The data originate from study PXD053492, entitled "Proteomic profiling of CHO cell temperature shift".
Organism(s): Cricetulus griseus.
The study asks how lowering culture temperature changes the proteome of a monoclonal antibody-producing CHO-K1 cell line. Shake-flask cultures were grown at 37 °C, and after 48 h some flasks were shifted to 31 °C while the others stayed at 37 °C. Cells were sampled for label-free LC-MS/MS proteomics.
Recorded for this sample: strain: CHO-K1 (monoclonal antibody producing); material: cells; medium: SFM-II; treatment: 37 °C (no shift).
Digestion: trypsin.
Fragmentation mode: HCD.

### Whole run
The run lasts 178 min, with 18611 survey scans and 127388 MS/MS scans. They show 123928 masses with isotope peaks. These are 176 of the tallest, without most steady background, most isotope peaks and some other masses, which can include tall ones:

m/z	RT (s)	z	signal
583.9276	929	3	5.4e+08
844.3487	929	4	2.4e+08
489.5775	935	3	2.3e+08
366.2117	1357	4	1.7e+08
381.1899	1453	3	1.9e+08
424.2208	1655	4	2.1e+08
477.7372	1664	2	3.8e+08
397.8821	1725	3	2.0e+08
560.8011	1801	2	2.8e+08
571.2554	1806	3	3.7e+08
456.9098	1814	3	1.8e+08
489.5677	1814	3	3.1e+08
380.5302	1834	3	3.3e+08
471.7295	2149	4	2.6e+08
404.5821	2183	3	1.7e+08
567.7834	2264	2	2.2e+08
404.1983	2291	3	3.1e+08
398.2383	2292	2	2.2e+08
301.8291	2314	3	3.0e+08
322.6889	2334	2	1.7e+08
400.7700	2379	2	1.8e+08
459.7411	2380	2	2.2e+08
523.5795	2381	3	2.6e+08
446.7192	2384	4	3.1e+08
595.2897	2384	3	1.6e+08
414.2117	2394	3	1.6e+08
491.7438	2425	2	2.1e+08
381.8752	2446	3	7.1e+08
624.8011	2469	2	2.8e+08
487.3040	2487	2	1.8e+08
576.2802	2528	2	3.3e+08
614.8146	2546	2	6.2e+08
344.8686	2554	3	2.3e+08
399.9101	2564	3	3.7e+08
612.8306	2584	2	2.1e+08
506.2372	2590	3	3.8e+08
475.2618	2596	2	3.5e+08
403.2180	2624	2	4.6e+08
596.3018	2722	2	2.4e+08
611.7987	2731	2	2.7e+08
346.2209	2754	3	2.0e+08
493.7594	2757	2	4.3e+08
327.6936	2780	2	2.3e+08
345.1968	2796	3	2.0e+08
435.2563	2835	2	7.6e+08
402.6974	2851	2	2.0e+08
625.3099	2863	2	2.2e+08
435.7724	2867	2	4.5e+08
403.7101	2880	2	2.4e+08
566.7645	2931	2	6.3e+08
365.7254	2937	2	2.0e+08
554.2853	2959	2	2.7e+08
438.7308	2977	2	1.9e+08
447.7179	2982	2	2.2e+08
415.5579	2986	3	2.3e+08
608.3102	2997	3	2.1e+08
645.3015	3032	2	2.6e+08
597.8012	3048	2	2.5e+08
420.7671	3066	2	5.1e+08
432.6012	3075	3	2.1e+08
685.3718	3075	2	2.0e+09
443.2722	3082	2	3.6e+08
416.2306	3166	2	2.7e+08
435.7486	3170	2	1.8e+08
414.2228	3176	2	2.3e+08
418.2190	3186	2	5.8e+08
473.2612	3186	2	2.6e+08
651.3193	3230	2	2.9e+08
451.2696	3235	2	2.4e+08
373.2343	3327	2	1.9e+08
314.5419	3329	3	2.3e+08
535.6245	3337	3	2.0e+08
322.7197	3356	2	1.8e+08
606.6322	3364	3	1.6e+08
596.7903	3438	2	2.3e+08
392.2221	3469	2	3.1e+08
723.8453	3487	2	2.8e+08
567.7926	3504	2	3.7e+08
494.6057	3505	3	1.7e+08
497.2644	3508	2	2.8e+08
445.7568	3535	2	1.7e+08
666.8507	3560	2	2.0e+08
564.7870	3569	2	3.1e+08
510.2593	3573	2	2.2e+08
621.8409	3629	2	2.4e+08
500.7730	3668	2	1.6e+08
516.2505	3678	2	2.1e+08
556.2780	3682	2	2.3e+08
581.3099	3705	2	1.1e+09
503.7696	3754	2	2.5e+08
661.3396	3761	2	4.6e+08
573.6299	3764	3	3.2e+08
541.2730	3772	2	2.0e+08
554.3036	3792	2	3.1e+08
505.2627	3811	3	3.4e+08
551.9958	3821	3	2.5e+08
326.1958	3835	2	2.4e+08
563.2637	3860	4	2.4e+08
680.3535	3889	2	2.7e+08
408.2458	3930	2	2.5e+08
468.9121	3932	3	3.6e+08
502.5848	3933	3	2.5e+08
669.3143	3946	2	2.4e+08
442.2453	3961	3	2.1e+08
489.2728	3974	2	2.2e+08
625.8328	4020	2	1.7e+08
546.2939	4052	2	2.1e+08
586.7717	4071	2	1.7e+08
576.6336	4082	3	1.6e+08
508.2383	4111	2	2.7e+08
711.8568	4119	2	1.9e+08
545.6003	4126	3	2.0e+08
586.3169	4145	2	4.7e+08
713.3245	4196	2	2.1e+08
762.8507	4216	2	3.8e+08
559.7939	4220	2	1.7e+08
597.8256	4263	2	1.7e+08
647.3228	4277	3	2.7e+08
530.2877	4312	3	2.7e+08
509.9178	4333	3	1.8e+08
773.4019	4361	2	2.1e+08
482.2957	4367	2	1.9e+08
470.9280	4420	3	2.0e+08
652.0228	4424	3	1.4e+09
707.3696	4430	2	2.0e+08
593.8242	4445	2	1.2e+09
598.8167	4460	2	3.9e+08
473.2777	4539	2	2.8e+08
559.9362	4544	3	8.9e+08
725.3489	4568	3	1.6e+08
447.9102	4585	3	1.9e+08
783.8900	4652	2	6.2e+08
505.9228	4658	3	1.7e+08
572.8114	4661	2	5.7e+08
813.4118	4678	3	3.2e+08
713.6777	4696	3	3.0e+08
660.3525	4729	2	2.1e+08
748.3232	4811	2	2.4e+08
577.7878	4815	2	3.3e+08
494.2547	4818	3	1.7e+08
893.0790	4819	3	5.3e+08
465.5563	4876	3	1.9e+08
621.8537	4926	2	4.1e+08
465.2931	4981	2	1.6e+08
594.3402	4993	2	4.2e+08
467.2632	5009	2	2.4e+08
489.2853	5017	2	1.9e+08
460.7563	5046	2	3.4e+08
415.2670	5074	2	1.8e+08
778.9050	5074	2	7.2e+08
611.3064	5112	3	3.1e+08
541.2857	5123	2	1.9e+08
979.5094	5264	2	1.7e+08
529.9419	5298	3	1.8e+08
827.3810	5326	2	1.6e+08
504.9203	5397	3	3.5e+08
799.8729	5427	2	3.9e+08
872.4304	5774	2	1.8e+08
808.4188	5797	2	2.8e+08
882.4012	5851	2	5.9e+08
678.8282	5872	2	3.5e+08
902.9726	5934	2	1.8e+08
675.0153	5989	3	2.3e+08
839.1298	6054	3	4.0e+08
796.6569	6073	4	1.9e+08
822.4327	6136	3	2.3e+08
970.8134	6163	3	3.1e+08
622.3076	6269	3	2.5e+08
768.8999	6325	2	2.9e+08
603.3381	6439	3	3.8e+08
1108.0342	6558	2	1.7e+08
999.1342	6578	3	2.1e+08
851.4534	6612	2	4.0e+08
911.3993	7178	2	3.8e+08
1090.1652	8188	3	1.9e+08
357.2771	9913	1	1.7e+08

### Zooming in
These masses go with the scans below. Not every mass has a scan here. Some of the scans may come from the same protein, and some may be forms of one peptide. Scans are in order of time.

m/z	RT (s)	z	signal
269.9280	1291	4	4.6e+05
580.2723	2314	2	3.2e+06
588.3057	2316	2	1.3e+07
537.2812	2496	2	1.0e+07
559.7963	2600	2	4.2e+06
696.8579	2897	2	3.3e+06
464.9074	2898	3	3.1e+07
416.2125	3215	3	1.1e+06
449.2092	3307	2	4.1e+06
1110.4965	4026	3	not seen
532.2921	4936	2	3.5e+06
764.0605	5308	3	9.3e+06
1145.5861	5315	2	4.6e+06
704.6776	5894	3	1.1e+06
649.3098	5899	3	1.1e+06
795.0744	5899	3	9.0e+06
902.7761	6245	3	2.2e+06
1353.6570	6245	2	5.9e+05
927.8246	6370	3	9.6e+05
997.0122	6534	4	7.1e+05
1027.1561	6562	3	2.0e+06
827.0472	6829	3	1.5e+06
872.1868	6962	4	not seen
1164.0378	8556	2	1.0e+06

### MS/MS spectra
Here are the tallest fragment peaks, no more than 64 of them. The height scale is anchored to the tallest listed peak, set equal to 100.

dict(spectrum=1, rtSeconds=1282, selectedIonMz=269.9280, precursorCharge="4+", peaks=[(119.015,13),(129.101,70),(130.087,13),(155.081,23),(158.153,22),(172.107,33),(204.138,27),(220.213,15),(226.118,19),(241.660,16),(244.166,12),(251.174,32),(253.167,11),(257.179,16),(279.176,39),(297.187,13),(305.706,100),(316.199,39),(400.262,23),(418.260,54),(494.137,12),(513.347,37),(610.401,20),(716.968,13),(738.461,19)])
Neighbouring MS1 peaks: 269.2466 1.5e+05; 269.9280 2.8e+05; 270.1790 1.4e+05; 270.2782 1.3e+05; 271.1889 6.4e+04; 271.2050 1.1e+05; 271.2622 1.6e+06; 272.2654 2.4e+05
Explained peaks:
244.166  y2
400.262  y3
513.347  y4
257.179  y4²⁺
610.401  y5
305.706  y5²⁺
204.138  y5³⁺
738.461  y7
418.260  y8²⁺
279.176  y8³⁺
241.660  y9⁴⁺
129.101  y1-H2O
130.087  y1-NH3
297.187  y5-NH3²⁺
155.081  PG internal
226.118  PGA internal
Plausible peptides:
1. LKPGAPLRPK | very high

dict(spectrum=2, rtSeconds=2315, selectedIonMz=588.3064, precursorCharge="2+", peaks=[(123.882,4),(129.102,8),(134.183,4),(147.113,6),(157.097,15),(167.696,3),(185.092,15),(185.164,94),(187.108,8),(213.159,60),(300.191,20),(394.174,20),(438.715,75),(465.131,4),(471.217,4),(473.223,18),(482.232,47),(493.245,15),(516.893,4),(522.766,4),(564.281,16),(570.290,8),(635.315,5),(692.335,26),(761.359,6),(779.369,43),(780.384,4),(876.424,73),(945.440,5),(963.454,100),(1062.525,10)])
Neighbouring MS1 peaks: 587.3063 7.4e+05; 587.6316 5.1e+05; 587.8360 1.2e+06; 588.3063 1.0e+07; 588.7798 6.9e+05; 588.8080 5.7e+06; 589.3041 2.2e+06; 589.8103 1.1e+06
Explained peaks:
147.113  y1
394.174  y3
493.245  y4
564.281  y5
635.315  y6
692.335  y7
779.369  y8
876.424  y9
438.715  y9²⁺
963.454  y10
482.232  y10²⁺
1062.525  y11
213.159  b2
300.191  b3
129.102  y1-H2O
761.359  y8-H2O
945.440  y10-H2O
473.223  y10-H2O²⁺
522.766  y11-H2O²⁺
185.164  a2
157.097  SP-CO internal
185.092  SP internal
187.108  VS internal
Plausible peptides:
1. IVSPSGAAVSC(cam)K | very high

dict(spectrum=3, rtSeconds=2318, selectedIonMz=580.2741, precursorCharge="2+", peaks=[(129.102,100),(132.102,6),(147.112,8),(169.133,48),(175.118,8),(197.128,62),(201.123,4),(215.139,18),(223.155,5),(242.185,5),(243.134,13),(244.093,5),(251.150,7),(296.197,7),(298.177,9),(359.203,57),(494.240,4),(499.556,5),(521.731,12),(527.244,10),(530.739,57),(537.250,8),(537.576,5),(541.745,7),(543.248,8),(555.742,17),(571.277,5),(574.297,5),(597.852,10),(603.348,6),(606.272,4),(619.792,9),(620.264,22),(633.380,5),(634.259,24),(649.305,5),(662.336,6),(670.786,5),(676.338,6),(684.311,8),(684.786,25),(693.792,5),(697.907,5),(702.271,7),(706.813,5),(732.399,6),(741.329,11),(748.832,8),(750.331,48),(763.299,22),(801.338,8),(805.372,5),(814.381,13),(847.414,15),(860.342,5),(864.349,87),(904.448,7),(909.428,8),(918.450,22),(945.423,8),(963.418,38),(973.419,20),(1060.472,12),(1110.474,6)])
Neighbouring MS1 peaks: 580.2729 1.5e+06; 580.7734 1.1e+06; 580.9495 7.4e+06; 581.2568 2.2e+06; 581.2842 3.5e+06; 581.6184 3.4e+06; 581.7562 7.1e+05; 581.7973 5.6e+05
Explained peaks:
175.118  y1
359.203  y3
634.259  y6
763.299  y7
864.349  y8
963.418  y9
1060.472  y10
530.739  y10²⁺
197.128  b2
296.197  b3
801.338  b8
521.731  y10-H2O²⁺
169.133  a2
201.123  VT internal
298.177  PVT internal
Plausible peptides:
1. VPVTEGCDPSR | very high

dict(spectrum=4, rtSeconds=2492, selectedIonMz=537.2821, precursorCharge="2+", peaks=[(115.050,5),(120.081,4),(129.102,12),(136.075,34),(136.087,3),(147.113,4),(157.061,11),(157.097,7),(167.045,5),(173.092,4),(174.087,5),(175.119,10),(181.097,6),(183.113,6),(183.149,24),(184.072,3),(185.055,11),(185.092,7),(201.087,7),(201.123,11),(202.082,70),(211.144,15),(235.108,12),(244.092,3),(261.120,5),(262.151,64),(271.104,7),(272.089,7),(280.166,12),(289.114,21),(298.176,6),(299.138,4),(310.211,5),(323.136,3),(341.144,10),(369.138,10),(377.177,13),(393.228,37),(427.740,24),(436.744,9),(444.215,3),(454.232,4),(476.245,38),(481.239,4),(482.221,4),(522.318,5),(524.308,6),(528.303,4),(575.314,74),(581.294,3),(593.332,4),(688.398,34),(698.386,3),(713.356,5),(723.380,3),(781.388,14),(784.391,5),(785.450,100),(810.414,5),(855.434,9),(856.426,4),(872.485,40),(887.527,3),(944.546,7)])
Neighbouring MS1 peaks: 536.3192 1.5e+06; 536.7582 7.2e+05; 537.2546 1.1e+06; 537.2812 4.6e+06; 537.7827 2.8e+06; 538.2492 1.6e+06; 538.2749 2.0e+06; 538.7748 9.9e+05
Explained peaks:
175.119  y1
262.151  y2
377.177  y3
476.245  y4
575.314  y5
688.398  y6
785.450  y7
393.228  y7²⁺
872.485  y8
436.744  y8²⁺
202.082  b2
289.114  b3
427.740  y8-H2O²⁺
184.072  b2-H2O
185.055  b2-NH3
271.104  b3-H2O
272.089  b3-NH3
369.138  b4-NH3
481.239  b5-H2O
482.221  b5-NH3
581.294  b6-NH3
174.087  a2
261.120  a3
157.097  SP-CO internal
183.149  PI-CO internal
185.092  SP internal
211.144  PI internal
280.166  SPI-H2O internal
298.176  SPI internal
310.211  PIV internal
524.308  PIVVD internal
Plausible peptides:
1. SNSPIVVDSR | very high

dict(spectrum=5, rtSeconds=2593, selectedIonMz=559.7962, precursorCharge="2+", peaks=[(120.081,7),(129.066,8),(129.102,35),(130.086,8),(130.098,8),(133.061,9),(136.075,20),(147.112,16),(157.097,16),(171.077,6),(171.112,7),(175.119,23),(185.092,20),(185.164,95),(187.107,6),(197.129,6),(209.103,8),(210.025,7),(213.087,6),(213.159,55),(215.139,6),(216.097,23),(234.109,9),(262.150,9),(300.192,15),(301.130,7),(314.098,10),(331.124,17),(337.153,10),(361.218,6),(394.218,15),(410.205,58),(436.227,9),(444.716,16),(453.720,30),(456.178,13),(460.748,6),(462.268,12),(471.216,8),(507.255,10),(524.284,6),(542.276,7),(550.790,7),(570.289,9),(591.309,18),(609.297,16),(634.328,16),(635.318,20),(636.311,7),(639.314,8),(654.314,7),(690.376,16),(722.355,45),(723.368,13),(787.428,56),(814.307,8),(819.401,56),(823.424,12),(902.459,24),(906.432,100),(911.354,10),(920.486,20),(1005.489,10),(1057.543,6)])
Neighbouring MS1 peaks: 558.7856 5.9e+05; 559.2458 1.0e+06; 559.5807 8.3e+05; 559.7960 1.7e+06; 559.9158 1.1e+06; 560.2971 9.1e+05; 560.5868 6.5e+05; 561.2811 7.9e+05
Compared with scan 2, the neutral mass is about 57.02 Da lighter. The peaks in common include scan 2's b2, b3 and y1. Moved by the same mass: scan 2's y3 to 337.153, y4 to 436.227, y5 to 507.255, y7 to 635.318, y8 to 722.355.
Explained peaks:
147.112  y1
337.153  y3
436.227  y4
507.255  y5
635.318  y7
722.355  y8
819.401  y9
410.205  y9²⁺
906.432  y10
453.720  y10²⁺
1005.489  y11
213.159  b2
300.192  b3
129.102  y1-H2O
130.086  y1-NH3
444.716  y10-H2O²⁺
185.164  a2
550.790  prec-H2O²⁺
129.066  GA internal
157.097  SP-CO internal
171.112  AV internal
185.092  SP internal
187.107  VS internal
216.097  SGA internal
Plausible peptides:
1. IVSPSGAAVSCK | very high

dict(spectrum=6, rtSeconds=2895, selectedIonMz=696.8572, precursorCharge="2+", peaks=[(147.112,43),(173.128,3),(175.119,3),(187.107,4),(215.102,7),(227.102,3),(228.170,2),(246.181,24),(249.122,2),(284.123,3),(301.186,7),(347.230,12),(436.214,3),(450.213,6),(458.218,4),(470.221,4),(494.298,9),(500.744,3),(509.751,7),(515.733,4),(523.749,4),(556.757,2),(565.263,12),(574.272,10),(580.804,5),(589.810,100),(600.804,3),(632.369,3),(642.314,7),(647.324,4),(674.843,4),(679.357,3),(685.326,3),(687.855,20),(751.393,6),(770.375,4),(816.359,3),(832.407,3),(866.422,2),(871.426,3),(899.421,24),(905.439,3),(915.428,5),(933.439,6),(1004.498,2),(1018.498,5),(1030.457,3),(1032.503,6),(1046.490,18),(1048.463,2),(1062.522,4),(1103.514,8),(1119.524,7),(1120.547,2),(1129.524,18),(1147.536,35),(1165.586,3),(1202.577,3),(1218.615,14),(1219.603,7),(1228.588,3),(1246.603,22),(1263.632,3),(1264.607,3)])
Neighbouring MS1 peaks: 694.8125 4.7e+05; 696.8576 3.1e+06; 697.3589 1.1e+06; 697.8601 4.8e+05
Explained peaks:
147.112  y1
246.181  y2
347.230  y3
494.298  y4
751.393  y6
866.422  y7
589.810  y10²⁺
647.324  y11²⁺
215.102  b2
642.314  b6
770.375  b7
899.421  b8
450.213  b8²⁺
1046.490  b9
523.749  b9²⁺
1147.536  b10
574.272  b10²⁺
1246.603  b11
228.170  y2-H2O
1062.522  y9-NH3
580.804  y10-H2O²⁺
1129.524  b10-H2O
565.263  b10-H2O²⁺
1228.588  b11-H2O
187.107  a2
871.426  a8
1018.498  a9
1218.615  a11
687.855  prec-H2O²⁺
249.122  FT internal
Plausible peptides:
1. VDVGRDQEFTVK | very high

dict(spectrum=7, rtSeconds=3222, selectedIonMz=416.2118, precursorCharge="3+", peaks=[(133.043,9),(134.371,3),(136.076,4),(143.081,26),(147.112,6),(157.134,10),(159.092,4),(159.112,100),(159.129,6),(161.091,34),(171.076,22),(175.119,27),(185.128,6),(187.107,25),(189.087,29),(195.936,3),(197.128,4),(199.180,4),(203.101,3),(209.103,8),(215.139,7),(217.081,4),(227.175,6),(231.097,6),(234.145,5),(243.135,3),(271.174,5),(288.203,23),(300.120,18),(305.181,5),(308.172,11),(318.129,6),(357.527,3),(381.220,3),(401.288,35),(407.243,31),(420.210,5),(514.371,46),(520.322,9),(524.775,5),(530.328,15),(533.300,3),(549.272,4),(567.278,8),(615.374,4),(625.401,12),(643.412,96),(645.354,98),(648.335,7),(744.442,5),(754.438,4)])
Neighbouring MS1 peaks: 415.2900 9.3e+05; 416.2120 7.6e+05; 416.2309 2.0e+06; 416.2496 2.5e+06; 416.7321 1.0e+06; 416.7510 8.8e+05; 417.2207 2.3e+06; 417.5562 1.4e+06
Explained peaks:
147.112  y1
234.145  y2
305.181  y3
420.210  y4
567.278  y5
209.103  b2
308.172  b3
407.243  b4
520.322  b5
549.272  y5-H2O
133.043  C(cam) immonium
Plausible peptides:
1. AHVVLC(cam)FDASK | high

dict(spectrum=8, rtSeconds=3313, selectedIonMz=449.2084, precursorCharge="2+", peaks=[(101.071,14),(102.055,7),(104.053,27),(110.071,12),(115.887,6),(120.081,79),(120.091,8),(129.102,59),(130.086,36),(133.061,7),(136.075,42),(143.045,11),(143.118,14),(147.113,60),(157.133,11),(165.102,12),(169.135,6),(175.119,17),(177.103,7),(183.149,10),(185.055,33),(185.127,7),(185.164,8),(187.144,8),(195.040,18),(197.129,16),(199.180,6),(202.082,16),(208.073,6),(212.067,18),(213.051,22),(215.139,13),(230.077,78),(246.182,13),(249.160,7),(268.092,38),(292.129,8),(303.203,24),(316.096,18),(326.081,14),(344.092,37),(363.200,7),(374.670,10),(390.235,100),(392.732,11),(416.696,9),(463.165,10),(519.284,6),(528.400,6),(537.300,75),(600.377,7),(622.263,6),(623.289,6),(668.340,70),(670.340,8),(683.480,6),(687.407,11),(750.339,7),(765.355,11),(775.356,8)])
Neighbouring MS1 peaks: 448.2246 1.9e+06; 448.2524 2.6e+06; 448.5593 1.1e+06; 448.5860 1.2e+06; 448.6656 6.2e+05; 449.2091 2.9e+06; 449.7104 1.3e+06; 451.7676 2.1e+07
Explained peaks:
147.113  y1
246.182  y2
303.203  y3
390.235  y4
537.300  y5
668.340  y6
230.077  b2
129.102  y1-H2O
130.086  y1-NH3
519.284  y5-H2O
765.355  y7-NH3
212.067  b2-H2O
213.051  b2-NH3
344.092  b3-NH3
202.082  a2
292.129  FSG internal
104.053  M immonium
120.081  F immonium
Plausible peptides:
1. DNMFSGVK | very high

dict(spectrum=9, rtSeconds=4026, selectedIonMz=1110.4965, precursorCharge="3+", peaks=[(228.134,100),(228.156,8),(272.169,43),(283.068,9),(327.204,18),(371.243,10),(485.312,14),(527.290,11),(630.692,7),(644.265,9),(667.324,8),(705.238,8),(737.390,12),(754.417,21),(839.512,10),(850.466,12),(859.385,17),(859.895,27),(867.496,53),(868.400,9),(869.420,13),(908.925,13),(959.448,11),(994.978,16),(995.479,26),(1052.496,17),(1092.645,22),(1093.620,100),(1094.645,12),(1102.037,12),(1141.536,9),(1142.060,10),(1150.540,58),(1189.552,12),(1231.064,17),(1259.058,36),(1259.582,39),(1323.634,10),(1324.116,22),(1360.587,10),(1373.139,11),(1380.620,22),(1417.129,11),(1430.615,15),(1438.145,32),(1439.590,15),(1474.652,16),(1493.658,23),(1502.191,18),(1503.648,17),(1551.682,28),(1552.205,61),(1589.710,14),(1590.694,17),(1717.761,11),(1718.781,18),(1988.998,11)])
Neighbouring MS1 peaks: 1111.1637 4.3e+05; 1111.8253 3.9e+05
Explained peaks:
272.169  y2
371.243  y3
868.400  y7
1189.552  y10
1360.587  y12
1474.652  y13
1717.761  y15
859.385  y15²⁺
908.925  y16²⁺
959.448  y17²⁺
994.978  y18²⁺
1150.540  y21²⁺
1259.058  y23²⁺
1380.620  y25²⁺
1438.145  y26²⁺
1551.682  y28²⁺
228.134  b2
327.204  b3
1141.536  y21-H2O²⁺
1493.658  y27-NH3²⁺
995.479  y18²⁺ isotope
Plausible peptides:
1. VQVQDNEGC(cam)PVDATVKDNGNGTYSC(cam)SYVPR | very high

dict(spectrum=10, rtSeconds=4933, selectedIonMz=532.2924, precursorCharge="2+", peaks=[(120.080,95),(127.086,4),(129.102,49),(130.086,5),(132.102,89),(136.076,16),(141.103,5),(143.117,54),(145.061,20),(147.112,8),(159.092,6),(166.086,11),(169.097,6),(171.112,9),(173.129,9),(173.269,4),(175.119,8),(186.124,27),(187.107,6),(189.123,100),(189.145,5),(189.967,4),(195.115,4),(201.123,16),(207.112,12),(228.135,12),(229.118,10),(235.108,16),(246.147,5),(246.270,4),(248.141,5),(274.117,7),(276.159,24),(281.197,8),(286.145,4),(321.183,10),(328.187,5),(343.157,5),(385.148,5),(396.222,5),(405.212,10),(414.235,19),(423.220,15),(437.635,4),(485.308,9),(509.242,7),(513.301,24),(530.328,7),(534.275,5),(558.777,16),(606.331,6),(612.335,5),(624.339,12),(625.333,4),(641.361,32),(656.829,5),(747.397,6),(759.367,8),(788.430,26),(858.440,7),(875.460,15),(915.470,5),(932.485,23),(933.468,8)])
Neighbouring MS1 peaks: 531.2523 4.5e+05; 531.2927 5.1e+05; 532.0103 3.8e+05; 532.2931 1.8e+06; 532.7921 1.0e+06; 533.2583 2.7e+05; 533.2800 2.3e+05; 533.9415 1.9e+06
Explained peaks:
132.102  y1
189.123  y2
276.159  y3
423.220  y4
186.124  b2
414.235  b4
513.301  b5
641.361  b6
321.183  b6²⁺
788.430  b7
875.460  b8
932.485  b9
171.112  y2-H2O
405.212  y4-H2O
169.097  b2-NH3
281.197  b3-H2O
396.222  b4-H2O
624.339  b6-NH3
858.440  b8-NH3
485.308  a5
145.061  SG internal
201.123  LD-CO internal
207.112  FS-CO internal
228.135  VQ internal
229.118  LD internal
235.108  FS internal
328.187  LDV internal
120.080  F immonium
Plausible peptides:
1. GKLDVQFSGL | very high

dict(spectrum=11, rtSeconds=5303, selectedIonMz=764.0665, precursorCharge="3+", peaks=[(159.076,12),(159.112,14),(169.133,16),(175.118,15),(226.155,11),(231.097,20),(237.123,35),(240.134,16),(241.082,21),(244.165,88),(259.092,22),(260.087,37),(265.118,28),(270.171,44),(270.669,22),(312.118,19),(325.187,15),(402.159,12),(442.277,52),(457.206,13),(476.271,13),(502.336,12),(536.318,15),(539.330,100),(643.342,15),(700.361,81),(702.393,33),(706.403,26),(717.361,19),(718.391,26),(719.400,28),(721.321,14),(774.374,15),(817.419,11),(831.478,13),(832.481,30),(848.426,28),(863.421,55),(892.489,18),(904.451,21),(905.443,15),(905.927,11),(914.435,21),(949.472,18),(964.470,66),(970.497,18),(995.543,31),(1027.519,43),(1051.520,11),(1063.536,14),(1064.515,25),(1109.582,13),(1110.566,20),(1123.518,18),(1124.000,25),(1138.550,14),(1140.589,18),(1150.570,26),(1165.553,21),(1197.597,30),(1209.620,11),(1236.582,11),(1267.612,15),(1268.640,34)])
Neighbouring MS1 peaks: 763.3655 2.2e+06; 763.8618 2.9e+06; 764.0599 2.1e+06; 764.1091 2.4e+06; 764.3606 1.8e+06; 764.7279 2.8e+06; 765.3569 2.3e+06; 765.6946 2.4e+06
Explained peaks:
244.165  y2
643.342  y6
700.361  y7
863.421  y8
964.470  y9
1063.536  y10
1150.570  y11
265.118  b2
717.361  b6
774.374  b7
970.497  b9
1027.519  b10
1140.589  b11
226.155  y2-H2O
1209.620  b12-H2O
237.123  a2
325.187  PVQ internal
Plausible peptides:
1. YTPVQQGPVGISVTYGGDNIPK | high

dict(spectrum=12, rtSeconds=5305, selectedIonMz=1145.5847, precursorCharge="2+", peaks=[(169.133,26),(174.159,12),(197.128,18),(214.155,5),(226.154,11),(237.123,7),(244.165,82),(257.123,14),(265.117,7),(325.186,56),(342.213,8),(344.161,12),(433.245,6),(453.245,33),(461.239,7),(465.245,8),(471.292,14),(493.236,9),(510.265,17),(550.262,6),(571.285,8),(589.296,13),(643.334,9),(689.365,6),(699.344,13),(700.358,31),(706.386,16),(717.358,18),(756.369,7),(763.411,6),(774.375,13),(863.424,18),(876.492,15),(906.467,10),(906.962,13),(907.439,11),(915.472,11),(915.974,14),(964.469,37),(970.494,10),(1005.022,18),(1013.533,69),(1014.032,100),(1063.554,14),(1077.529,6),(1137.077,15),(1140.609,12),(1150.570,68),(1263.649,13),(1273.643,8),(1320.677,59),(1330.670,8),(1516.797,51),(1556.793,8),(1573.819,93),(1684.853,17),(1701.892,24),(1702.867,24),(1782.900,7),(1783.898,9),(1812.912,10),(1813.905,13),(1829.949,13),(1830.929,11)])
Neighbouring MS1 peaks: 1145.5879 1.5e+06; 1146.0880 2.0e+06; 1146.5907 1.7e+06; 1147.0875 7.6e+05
The same neutral mass as scan 11, at another charge and at about the same time. Recurring here: that scan's b11, y2, y6, y7, y8, y9, y10 and y11.
Explained peaks:
244.165  y2
471.292  y4
643.334  y6
700.358  y7
863.424  y8
964.469  y9
1063.554  y10
1150.570  y11
1263.649  y12
1320.677  y13
1516.797  y15
1573.819  y16
1701.892  y17
1829.949  y18
915.472  y18²⁺
1013.533  y20²⁺
265.117  b2
461.239  b4
589.296  b5
717.358  b6
774.375  b7
970.494  b9
1140.609  b11
226.154  y2-H2O
1556.793  y16-NH3
1684.853  y17-NH3
1812.912  y18-NH3
906.467  y18-H2O²⁺
906.962  y18-NH3²⁺
1005.022  y20-NH3²⁺
344.161  b3-H2O
571.285  b5-H2O
699.344  b6-H2O
756.369  b7-H2O
237.123  a2
433.245  a4
689.365  a6
1137.077  prec-NH3²⁺
169.133  PV-CO internal
197.128  PV internal
257.123  QQ internal
325.186  PVQ internal
453.245  PVQQ internal
510.265  PVQQG internal
915.974  y18²⁺ isotope
1014.032  y20²⁺ isotope
1813.905  y18-NH3 isotope
Plausible peptides:
1. YTPVQQGPVGISVTYGGDNIPK | very high

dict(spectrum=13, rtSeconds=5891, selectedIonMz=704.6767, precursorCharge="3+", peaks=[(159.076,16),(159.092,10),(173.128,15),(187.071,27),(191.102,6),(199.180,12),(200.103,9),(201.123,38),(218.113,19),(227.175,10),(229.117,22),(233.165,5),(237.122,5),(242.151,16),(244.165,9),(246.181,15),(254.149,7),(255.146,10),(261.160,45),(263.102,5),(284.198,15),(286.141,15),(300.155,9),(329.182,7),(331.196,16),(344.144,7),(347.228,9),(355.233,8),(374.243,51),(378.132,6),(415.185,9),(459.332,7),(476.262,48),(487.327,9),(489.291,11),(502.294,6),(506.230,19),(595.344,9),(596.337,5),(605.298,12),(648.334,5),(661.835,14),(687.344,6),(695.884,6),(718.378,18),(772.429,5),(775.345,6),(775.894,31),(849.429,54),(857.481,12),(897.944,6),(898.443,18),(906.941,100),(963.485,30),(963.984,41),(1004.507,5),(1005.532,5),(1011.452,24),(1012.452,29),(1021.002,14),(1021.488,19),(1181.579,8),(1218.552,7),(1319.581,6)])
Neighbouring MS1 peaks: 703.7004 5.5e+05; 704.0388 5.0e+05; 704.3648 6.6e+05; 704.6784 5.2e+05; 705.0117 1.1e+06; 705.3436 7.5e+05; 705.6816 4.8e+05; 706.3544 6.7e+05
Explained peaks:
246.181  y2
347.228  y3
595.344  y5
605.298  y10²⁺
661.835  y11²⁺
718.378  y12²⁺
775.894  y13²⁺
849.429  y14²⁺
906.941  y15²⁺
963.485  y16²⁺
1021.002  y17²⁺
187.071  b2
300.155  b3
415.185  b4
897.944  y15-H2O²⁺
159.076  a2
344.144  DID internal
378.132  DFD internal
963.984  y16²⁺ isotope
Plausible peptides:
1. ADIDFDIIRNDNDTFTVK | very high

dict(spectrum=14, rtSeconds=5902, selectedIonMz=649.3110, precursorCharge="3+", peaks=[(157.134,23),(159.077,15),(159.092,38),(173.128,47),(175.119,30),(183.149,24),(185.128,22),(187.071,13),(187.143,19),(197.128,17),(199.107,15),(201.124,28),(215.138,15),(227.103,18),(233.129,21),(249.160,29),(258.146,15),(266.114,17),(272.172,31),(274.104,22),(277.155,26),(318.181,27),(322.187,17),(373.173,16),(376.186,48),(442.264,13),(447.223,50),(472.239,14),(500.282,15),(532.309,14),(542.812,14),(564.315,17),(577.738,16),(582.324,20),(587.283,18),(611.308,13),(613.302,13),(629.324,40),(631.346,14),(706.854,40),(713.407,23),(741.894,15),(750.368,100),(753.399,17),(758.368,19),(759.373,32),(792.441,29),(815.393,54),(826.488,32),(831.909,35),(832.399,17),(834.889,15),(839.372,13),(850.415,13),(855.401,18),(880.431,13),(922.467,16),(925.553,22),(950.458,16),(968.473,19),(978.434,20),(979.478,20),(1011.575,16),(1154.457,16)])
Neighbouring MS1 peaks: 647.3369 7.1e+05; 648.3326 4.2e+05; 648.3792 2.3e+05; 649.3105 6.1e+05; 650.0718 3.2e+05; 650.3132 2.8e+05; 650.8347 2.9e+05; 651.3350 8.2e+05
Explained peaks: none made
Plausible peptides: no confident match

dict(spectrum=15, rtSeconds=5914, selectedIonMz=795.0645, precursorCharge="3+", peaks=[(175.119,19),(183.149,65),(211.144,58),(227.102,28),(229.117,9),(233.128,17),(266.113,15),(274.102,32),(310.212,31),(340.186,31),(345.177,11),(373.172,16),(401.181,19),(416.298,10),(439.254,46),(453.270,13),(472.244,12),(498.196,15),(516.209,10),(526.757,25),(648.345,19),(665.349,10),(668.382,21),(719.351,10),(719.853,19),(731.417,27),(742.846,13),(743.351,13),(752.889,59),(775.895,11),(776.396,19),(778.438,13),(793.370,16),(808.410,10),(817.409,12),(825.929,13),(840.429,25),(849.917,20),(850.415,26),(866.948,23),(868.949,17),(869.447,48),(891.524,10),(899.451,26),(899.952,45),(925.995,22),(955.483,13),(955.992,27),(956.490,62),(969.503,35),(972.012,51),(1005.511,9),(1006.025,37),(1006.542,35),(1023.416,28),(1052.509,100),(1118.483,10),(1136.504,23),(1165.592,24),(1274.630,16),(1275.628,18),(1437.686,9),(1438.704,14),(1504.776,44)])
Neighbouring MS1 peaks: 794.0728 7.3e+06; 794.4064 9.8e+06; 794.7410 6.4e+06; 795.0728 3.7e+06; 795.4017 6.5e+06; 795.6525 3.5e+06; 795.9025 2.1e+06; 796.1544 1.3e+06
Explained peaks:
731.417  y6
1274.630  y11
1437.686  y12
719.351  y12²⁺
775.895  y13²⁺
868.949  y15²⁺
266.113  b3-H2O
516.209  b5-H2O
776.396  y13²⁺ isotope
1275.628  y11 isotope
Plausible peptides:
1. EGPYSISVLYGEEEVPRSPFK | high

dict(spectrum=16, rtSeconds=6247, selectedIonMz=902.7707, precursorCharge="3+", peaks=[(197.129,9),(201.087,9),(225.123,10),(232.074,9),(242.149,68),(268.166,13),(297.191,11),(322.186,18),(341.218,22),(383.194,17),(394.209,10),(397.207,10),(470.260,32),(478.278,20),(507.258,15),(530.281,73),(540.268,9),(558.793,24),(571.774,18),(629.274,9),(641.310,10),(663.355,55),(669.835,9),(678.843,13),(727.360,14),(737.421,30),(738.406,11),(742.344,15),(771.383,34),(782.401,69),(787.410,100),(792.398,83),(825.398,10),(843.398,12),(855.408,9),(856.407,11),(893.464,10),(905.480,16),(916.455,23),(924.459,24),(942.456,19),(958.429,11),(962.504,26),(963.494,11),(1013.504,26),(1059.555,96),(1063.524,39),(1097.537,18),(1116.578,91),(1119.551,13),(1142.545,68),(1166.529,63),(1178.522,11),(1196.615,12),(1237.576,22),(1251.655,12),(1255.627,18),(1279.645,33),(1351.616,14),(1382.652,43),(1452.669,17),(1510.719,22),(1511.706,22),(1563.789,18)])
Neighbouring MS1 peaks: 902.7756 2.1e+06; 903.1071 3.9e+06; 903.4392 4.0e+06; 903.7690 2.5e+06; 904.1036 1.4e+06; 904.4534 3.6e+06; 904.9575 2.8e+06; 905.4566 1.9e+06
Explained peaks:
322.186  y2
478.278  y4
663.355  y6
792.398  y7
905.480  y8
962.504  y9
1059.555  y10
530.281  y10²⁺
1116.578  y11
558.793  y11²⁺
1279.645  y12
1382.652  y13
1510.719  y14
242.149  b2
341.218  b3
470.260  b4
737.421  b7
1097.537  b11
1196.615  b12
825.398  y16-NH3²⁺
225.123  b2-NH3
232.074  QC internal
268.166  PAV internal
383.194  PAVD internal
397.207  VEPA internal
Plausible peptides:
1. LQVEPAVDTSGVQCYGPGIEGQGVFR | very high

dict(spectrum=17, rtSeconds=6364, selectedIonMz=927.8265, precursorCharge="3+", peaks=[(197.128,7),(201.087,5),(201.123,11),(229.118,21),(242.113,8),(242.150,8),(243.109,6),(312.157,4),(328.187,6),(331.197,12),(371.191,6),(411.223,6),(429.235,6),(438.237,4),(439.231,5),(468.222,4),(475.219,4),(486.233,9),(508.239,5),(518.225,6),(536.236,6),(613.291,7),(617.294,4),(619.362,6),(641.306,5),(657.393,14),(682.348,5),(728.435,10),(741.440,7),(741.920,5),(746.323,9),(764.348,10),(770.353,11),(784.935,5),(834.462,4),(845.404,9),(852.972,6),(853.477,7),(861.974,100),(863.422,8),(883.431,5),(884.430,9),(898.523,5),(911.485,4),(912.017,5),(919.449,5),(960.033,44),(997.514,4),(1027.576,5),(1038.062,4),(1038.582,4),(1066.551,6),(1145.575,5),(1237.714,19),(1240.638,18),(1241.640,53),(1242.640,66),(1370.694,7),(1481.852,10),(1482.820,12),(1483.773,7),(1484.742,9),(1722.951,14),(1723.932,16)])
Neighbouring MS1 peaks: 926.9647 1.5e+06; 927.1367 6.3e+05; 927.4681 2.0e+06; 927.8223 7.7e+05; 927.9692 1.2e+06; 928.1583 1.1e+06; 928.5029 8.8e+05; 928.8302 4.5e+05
Explained peaks:
331.197  y3
657.393  y6
728.435  y7
898.523  y9
1027.576  y10
1237.714  y12
619.362  y12²⁺
1481.852  y14
784.935  y15²⁺
1722.951  y17
861.974  y17²⁺
960.033  y19²⁺
229.118  b2
328.187  b3
429.235  b4
764.348  b7
863.422  b8
852.972  y17-H2O²⁺
411.223  b4-H2O
845.404  b8-H2O
201.123  a2
197.128  VP internal
201.087  EA internal
242.113  PGS internal
242.150  AVA internal
371.191  EAVA internal
438.237  PVPGS internal
486.233  PGSPF internal
853.477  y17-H2O²⁺ isotope
Plausible peptides:
1. VEVTYDGVPVPGSPFPLEAVAPTKPSK | very high

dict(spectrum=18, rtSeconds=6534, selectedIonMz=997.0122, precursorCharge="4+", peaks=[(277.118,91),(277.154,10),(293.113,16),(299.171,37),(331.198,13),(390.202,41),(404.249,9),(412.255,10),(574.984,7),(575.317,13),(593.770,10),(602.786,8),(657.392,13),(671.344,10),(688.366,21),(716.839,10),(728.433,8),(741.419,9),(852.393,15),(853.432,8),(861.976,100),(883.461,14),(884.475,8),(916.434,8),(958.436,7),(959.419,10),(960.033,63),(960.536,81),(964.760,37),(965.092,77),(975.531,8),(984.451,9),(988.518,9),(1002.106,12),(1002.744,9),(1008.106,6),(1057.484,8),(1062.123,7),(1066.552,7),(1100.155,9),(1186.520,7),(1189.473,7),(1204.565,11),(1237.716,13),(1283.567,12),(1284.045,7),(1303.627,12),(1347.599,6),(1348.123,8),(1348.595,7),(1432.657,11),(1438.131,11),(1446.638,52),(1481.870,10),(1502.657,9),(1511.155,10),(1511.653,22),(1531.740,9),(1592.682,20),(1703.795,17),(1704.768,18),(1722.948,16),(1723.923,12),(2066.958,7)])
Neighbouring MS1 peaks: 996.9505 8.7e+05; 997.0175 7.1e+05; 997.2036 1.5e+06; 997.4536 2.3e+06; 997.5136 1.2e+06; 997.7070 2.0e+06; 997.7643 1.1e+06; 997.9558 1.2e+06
Compared with scan 17, this peptide measures about 1203.56 Da heavier. Shared peaks include that scan's y3, y6, y7, y12, y17, y17²⁺ and y19²⁺. Moved by the same mass: scan 17's b2 to 1432.657 (b12 here), b3 to 1531.740 (b13 here), b8 to 2066.958 (b18 here).
Explained peaks:
331.198  y3
657.392  y6
728.433  y7
1237.716  y12
741.419  y14²⁺
1722.948  y17
861.976  y17²⁺
574.984  y17³⁺
960.033  y19²⁺
1204.565  b10
602.786  b10²⁺
1303.627  b11
1432.657  b12
716.839  b12²⁺
1531.740  b13
984.451  b17²⁺
2066.958  b18
593.770  b10-H2O²⁺
575.317  y17³⁺ isotope
960.536  y19²⁺ isotope
Plausible peptides:
1. FVPREEGPYEVEVTYDGVPVPGSPFPLEAVAPTKPSK | high
Apparently also in the isolation window: FEIINAIYEPTEEEC(cam)EWKPDEEEEISEELKEK (4+, m/z 996.95): b2 277.118, b3 390.202, y3 404.249, b6 688.366, y8 975.531

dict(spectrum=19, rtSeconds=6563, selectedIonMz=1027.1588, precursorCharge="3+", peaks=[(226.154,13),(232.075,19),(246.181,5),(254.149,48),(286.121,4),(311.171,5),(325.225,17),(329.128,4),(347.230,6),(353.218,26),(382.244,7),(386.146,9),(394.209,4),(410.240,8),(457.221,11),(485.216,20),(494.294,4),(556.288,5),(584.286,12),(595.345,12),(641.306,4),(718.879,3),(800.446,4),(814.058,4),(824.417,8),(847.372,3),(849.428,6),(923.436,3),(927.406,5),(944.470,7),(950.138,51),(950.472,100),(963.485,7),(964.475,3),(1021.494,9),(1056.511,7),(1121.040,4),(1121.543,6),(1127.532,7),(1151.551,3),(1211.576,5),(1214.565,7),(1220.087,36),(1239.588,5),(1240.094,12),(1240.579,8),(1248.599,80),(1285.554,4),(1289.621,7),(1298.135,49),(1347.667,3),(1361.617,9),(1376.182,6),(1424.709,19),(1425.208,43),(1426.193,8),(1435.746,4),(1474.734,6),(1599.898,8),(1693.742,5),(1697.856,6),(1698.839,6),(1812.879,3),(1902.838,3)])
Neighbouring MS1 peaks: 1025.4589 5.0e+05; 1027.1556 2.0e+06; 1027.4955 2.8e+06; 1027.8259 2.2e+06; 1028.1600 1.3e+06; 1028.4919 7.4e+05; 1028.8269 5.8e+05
Relative to scan 13, this peptide measures about 967.45 Da heavier. Shared peaks include that scan's y2, y3, y5, y14²⁺ and y16²⁺.
Explained peaks:
246.181  y2
347.230  y3
494.294  y4
595.345  y5
824.417  y7
1435.746  y12
1697.856  y14
849.428  y14²⁺
1812.879  y15
963.485  y16²⁺
1056.511  y18²⁺
1121.040  y19²⁺
1220.087  y21²⁺
1248.599  y22²⁺
1298.135  y23²⁺
1347.667  y24²⁺
1376.182  y25²⁺
1424.709  y26²⁺
950.138  y26³⁺
232.075  b2
329.128  b3
386.146  b4
485.216  b5
584.286  b6
641.306  b7
1211.576  y21-NH3²⁺
1239.588  y22-H2O²⁺
1240.094  y22-NH3²⁺
1289.621  y23-NH3²⁺
457.221  a5
556.288  a6
1021.494  prec-NH3³⁺
254.149  PGV internal
353.218  PGVV internal
410.240  PGVVG internal
950.472  y26³⁺ isotope
1121.543  y19²⁺ isotope
1425.208  y26²⁺ isotope
Plausible peptides:
1. C(cam)APGVVGPTEADIDFDIIRNDNDTFTVK | very high

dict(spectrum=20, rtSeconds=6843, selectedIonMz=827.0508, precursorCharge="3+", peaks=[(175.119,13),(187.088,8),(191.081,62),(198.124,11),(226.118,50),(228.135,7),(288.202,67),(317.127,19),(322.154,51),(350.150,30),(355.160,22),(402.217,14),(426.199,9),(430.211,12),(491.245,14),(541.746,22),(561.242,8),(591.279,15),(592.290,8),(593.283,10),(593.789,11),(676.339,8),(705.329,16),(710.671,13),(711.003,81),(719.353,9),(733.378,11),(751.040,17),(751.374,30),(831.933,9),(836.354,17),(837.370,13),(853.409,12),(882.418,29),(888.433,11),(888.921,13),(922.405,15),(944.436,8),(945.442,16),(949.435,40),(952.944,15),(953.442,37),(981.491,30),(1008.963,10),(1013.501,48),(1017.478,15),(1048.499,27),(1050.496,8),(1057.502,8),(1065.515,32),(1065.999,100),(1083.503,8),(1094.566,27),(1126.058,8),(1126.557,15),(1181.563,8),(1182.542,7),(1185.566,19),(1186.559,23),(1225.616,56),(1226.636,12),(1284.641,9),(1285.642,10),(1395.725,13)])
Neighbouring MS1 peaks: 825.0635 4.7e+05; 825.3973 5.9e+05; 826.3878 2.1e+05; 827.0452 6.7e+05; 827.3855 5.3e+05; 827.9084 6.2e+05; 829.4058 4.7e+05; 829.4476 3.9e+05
Explained peaks:
175.119  y1
288.202  y2
836.354  y7
949.435  y8
1048.499  y9
1185.566  y10
593.283  y10²⁺
1284.641  y11
888.433  y16²⁺
952.944  y17²⁺
1065.515  y19²⁺
710.671  y19³⁺
350.150  b2
944.436  y17-NH3²⁺
922.405  b16-NH3²⁺
322.154  a2
355.160  PQE internal
426.199  PQEA internal
430.211  VLCN internal
593.789  y10²⁺ isotope
1186.559  y10 isotope
1285.642  y11 isotope
Plausible peptides:
1. YWPQEAGEYAVHVLCNSEDIR | very high

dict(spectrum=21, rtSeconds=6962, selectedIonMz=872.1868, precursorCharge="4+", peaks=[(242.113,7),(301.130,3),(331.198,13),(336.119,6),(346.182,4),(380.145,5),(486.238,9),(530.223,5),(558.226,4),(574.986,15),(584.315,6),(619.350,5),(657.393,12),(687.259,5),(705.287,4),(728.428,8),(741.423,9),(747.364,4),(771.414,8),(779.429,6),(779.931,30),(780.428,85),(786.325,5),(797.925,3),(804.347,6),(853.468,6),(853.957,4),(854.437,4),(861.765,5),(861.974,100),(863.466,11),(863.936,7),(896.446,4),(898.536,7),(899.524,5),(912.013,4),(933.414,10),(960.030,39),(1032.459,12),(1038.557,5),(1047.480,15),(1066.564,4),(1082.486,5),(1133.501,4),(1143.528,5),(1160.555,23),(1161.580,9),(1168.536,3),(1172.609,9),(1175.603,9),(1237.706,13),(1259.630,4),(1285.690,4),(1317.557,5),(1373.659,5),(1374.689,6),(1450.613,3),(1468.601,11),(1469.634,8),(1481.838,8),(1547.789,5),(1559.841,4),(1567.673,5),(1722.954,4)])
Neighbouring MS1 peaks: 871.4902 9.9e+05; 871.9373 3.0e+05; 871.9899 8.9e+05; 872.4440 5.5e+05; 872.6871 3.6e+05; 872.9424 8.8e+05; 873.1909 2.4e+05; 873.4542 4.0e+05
Compared with scan 18, this peptide measures about 499.30 Da lighter. Recurring here: that scan's y6, y7, y12, y14²⁺, y17, y17²⁺, y17³⁺ and y19²⁺. Shifted by that mass: scan 18's b13 to 1032.459 (b9 here), b18 to 1567.673 (b14 here).
Explained peaks:
331.198  y3
657.393  y6
728.428  y7
898.536  y9
1237.706  y12
1481.838  y14
741.423  y14²⁺
1722.954  y17
861.974  y17²⁺
574.986  y17³⁺
960.030  y19²⁺
804.347  b7
1032.459  b9
1133.501  b10
1468.601  b13
1567.673  b14
853.468  y17-NH3²⁺
558.226  b5-H2O
687.259  b6-H2O
786.325  b7-H2O
1450.613  b13-H2O
242.113  PGS internal
336.119  YDG internal
380.145  TYD internal
486.238  PGSPF internal
Plausible peptides:
1. EEGPYEVEVTYDGVPVPGSPFPLEAVAPTKPSK | high

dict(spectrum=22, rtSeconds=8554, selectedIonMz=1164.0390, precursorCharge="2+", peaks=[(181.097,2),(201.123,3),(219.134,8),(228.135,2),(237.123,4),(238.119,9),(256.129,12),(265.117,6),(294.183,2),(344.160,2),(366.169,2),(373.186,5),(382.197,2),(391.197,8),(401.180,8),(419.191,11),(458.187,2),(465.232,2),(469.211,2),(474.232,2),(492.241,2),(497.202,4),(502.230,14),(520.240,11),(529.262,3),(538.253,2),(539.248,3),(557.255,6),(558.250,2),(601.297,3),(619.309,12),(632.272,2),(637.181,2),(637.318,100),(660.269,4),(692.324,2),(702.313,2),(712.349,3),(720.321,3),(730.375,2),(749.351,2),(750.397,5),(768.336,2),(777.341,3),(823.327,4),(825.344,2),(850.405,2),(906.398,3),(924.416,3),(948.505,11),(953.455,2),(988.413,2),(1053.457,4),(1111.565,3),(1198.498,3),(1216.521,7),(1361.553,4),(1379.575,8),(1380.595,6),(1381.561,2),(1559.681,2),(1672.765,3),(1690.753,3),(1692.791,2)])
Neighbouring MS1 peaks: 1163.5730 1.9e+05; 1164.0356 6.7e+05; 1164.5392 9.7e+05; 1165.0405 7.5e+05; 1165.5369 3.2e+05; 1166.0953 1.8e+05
Explained peaks:
219.134  y2
382.197  y3
637.318  y6
750.397  y7
948.505  y9
1111.565  y10
458.187  b5
557.255  b6
720.321  b7
777.341  b8
924.416  b9
1053.457  b10
1216.521  b11
1379.575  b12
1690.753  b15
465.232  y4-H2O
619.309  y6-H2O
539.248  b6-H2O
702.313  b7-H2O
906.398  b9-H2O
1198.498  b11-H2O
1361.553  b12-H2O
1559.681  b14-H2O
1672.765  b15-H2O
201.123  a2
529.262  a6
692.324  a7
749.351  a8
237.123  TY-CO internal
238.119  PGT-H2O internal
256.129  PGT internal
265.117  TY internal
366.169  TYT internal
419.191  PGTY internal
497.202  YGFE internal
520.240  PGTYT internal
Plausible peptides:
1. DLGDGVYGFEYYPTIPGTYTV | very high

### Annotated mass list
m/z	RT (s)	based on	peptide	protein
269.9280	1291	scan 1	LKPGAPLRPK	Flna
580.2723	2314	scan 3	VPVTEGCDPSR	Flna
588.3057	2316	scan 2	IVSPSGAAVSC(cam)K	Flna
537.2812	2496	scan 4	SNSPIVVDSR	GPI
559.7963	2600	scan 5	IVSPSGAAVSCK	Flna
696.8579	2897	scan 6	VDVGRDQEFTVK	Flna
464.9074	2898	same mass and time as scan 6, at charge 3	VDVGRDQEFTVK	Flna
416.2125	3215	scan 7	AHVVLC(cam)FDASK	Flna
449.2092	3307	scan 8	DNMFSGVK	GPI
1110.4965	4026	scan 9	VQVQDNEGC(cam)PVDATVKDNGNGTYSC(cam)SYVPR	Flna
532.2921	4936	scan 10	GKLDVQFSGL	Flna
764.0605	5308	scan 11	YTPVQQGPVGISVTYGGDNIPK	Flna
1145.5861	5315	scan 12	YTPVQQGPVGISVTYGGDNIPK	Flna
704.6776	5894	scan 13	ADIDFDIIRNDNDTFTVK	Flna
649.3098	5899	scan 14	unknown	-
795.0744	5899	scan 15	EGPYSISVLYGEEEVPRSPFK	Flna
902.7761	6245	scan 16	LQVEPAVDTSGVQCYGPGIEGQGVFR	Flna
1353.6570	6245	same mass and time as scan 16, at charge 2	LQVEPAVDTSGVQCYGPGIEGQGVFR	Flna
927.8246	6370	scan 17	VEVTYDGVPVPGSPFPLEAVAPTKPSK	Flna
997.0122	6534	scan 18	FVPREEGPYEVEVTYDGVPVPGSPFPLEAVAPTKPSK	Flna
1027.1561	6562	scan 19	C(cam)APGVVGPTEADIDFDIIRNDNDTFTVK	Flna
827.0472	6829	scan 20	YWPQEAGEYAVHVLCNSEDIR	Flna
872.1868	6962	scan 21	EEGPYEVEVTYDGVPVPGSPFPLEAVAPTKPSK	Flna
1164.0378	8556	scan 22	DLGDGVYGFEYYPTIPGTYTV	Flna

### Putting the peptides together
- Scans 1, 2, 3, 5, 6, 7, 9, 10, 11, 12, 13, 15, 16, 17, 18, 19, 20, 21 and 22: 17 peptides of Filamin, alpha (Flna, A0A8C2LZW1). These scans cover residues 269-278, 532-552, 635-655, 709-738, 810-837, 905-914, 937-958, 983-994, 1008-1019, 1033-1069, 1152-1162, 1247-1272, 1347-1357 and 1516-1536 of its 2647 residues.
- Scans 4 and 8: 2 peptides of Glucose-6-phosphate isomerase (GPI, P50309). These scans cover residues 82-89 and 107-116 of its 558 residues.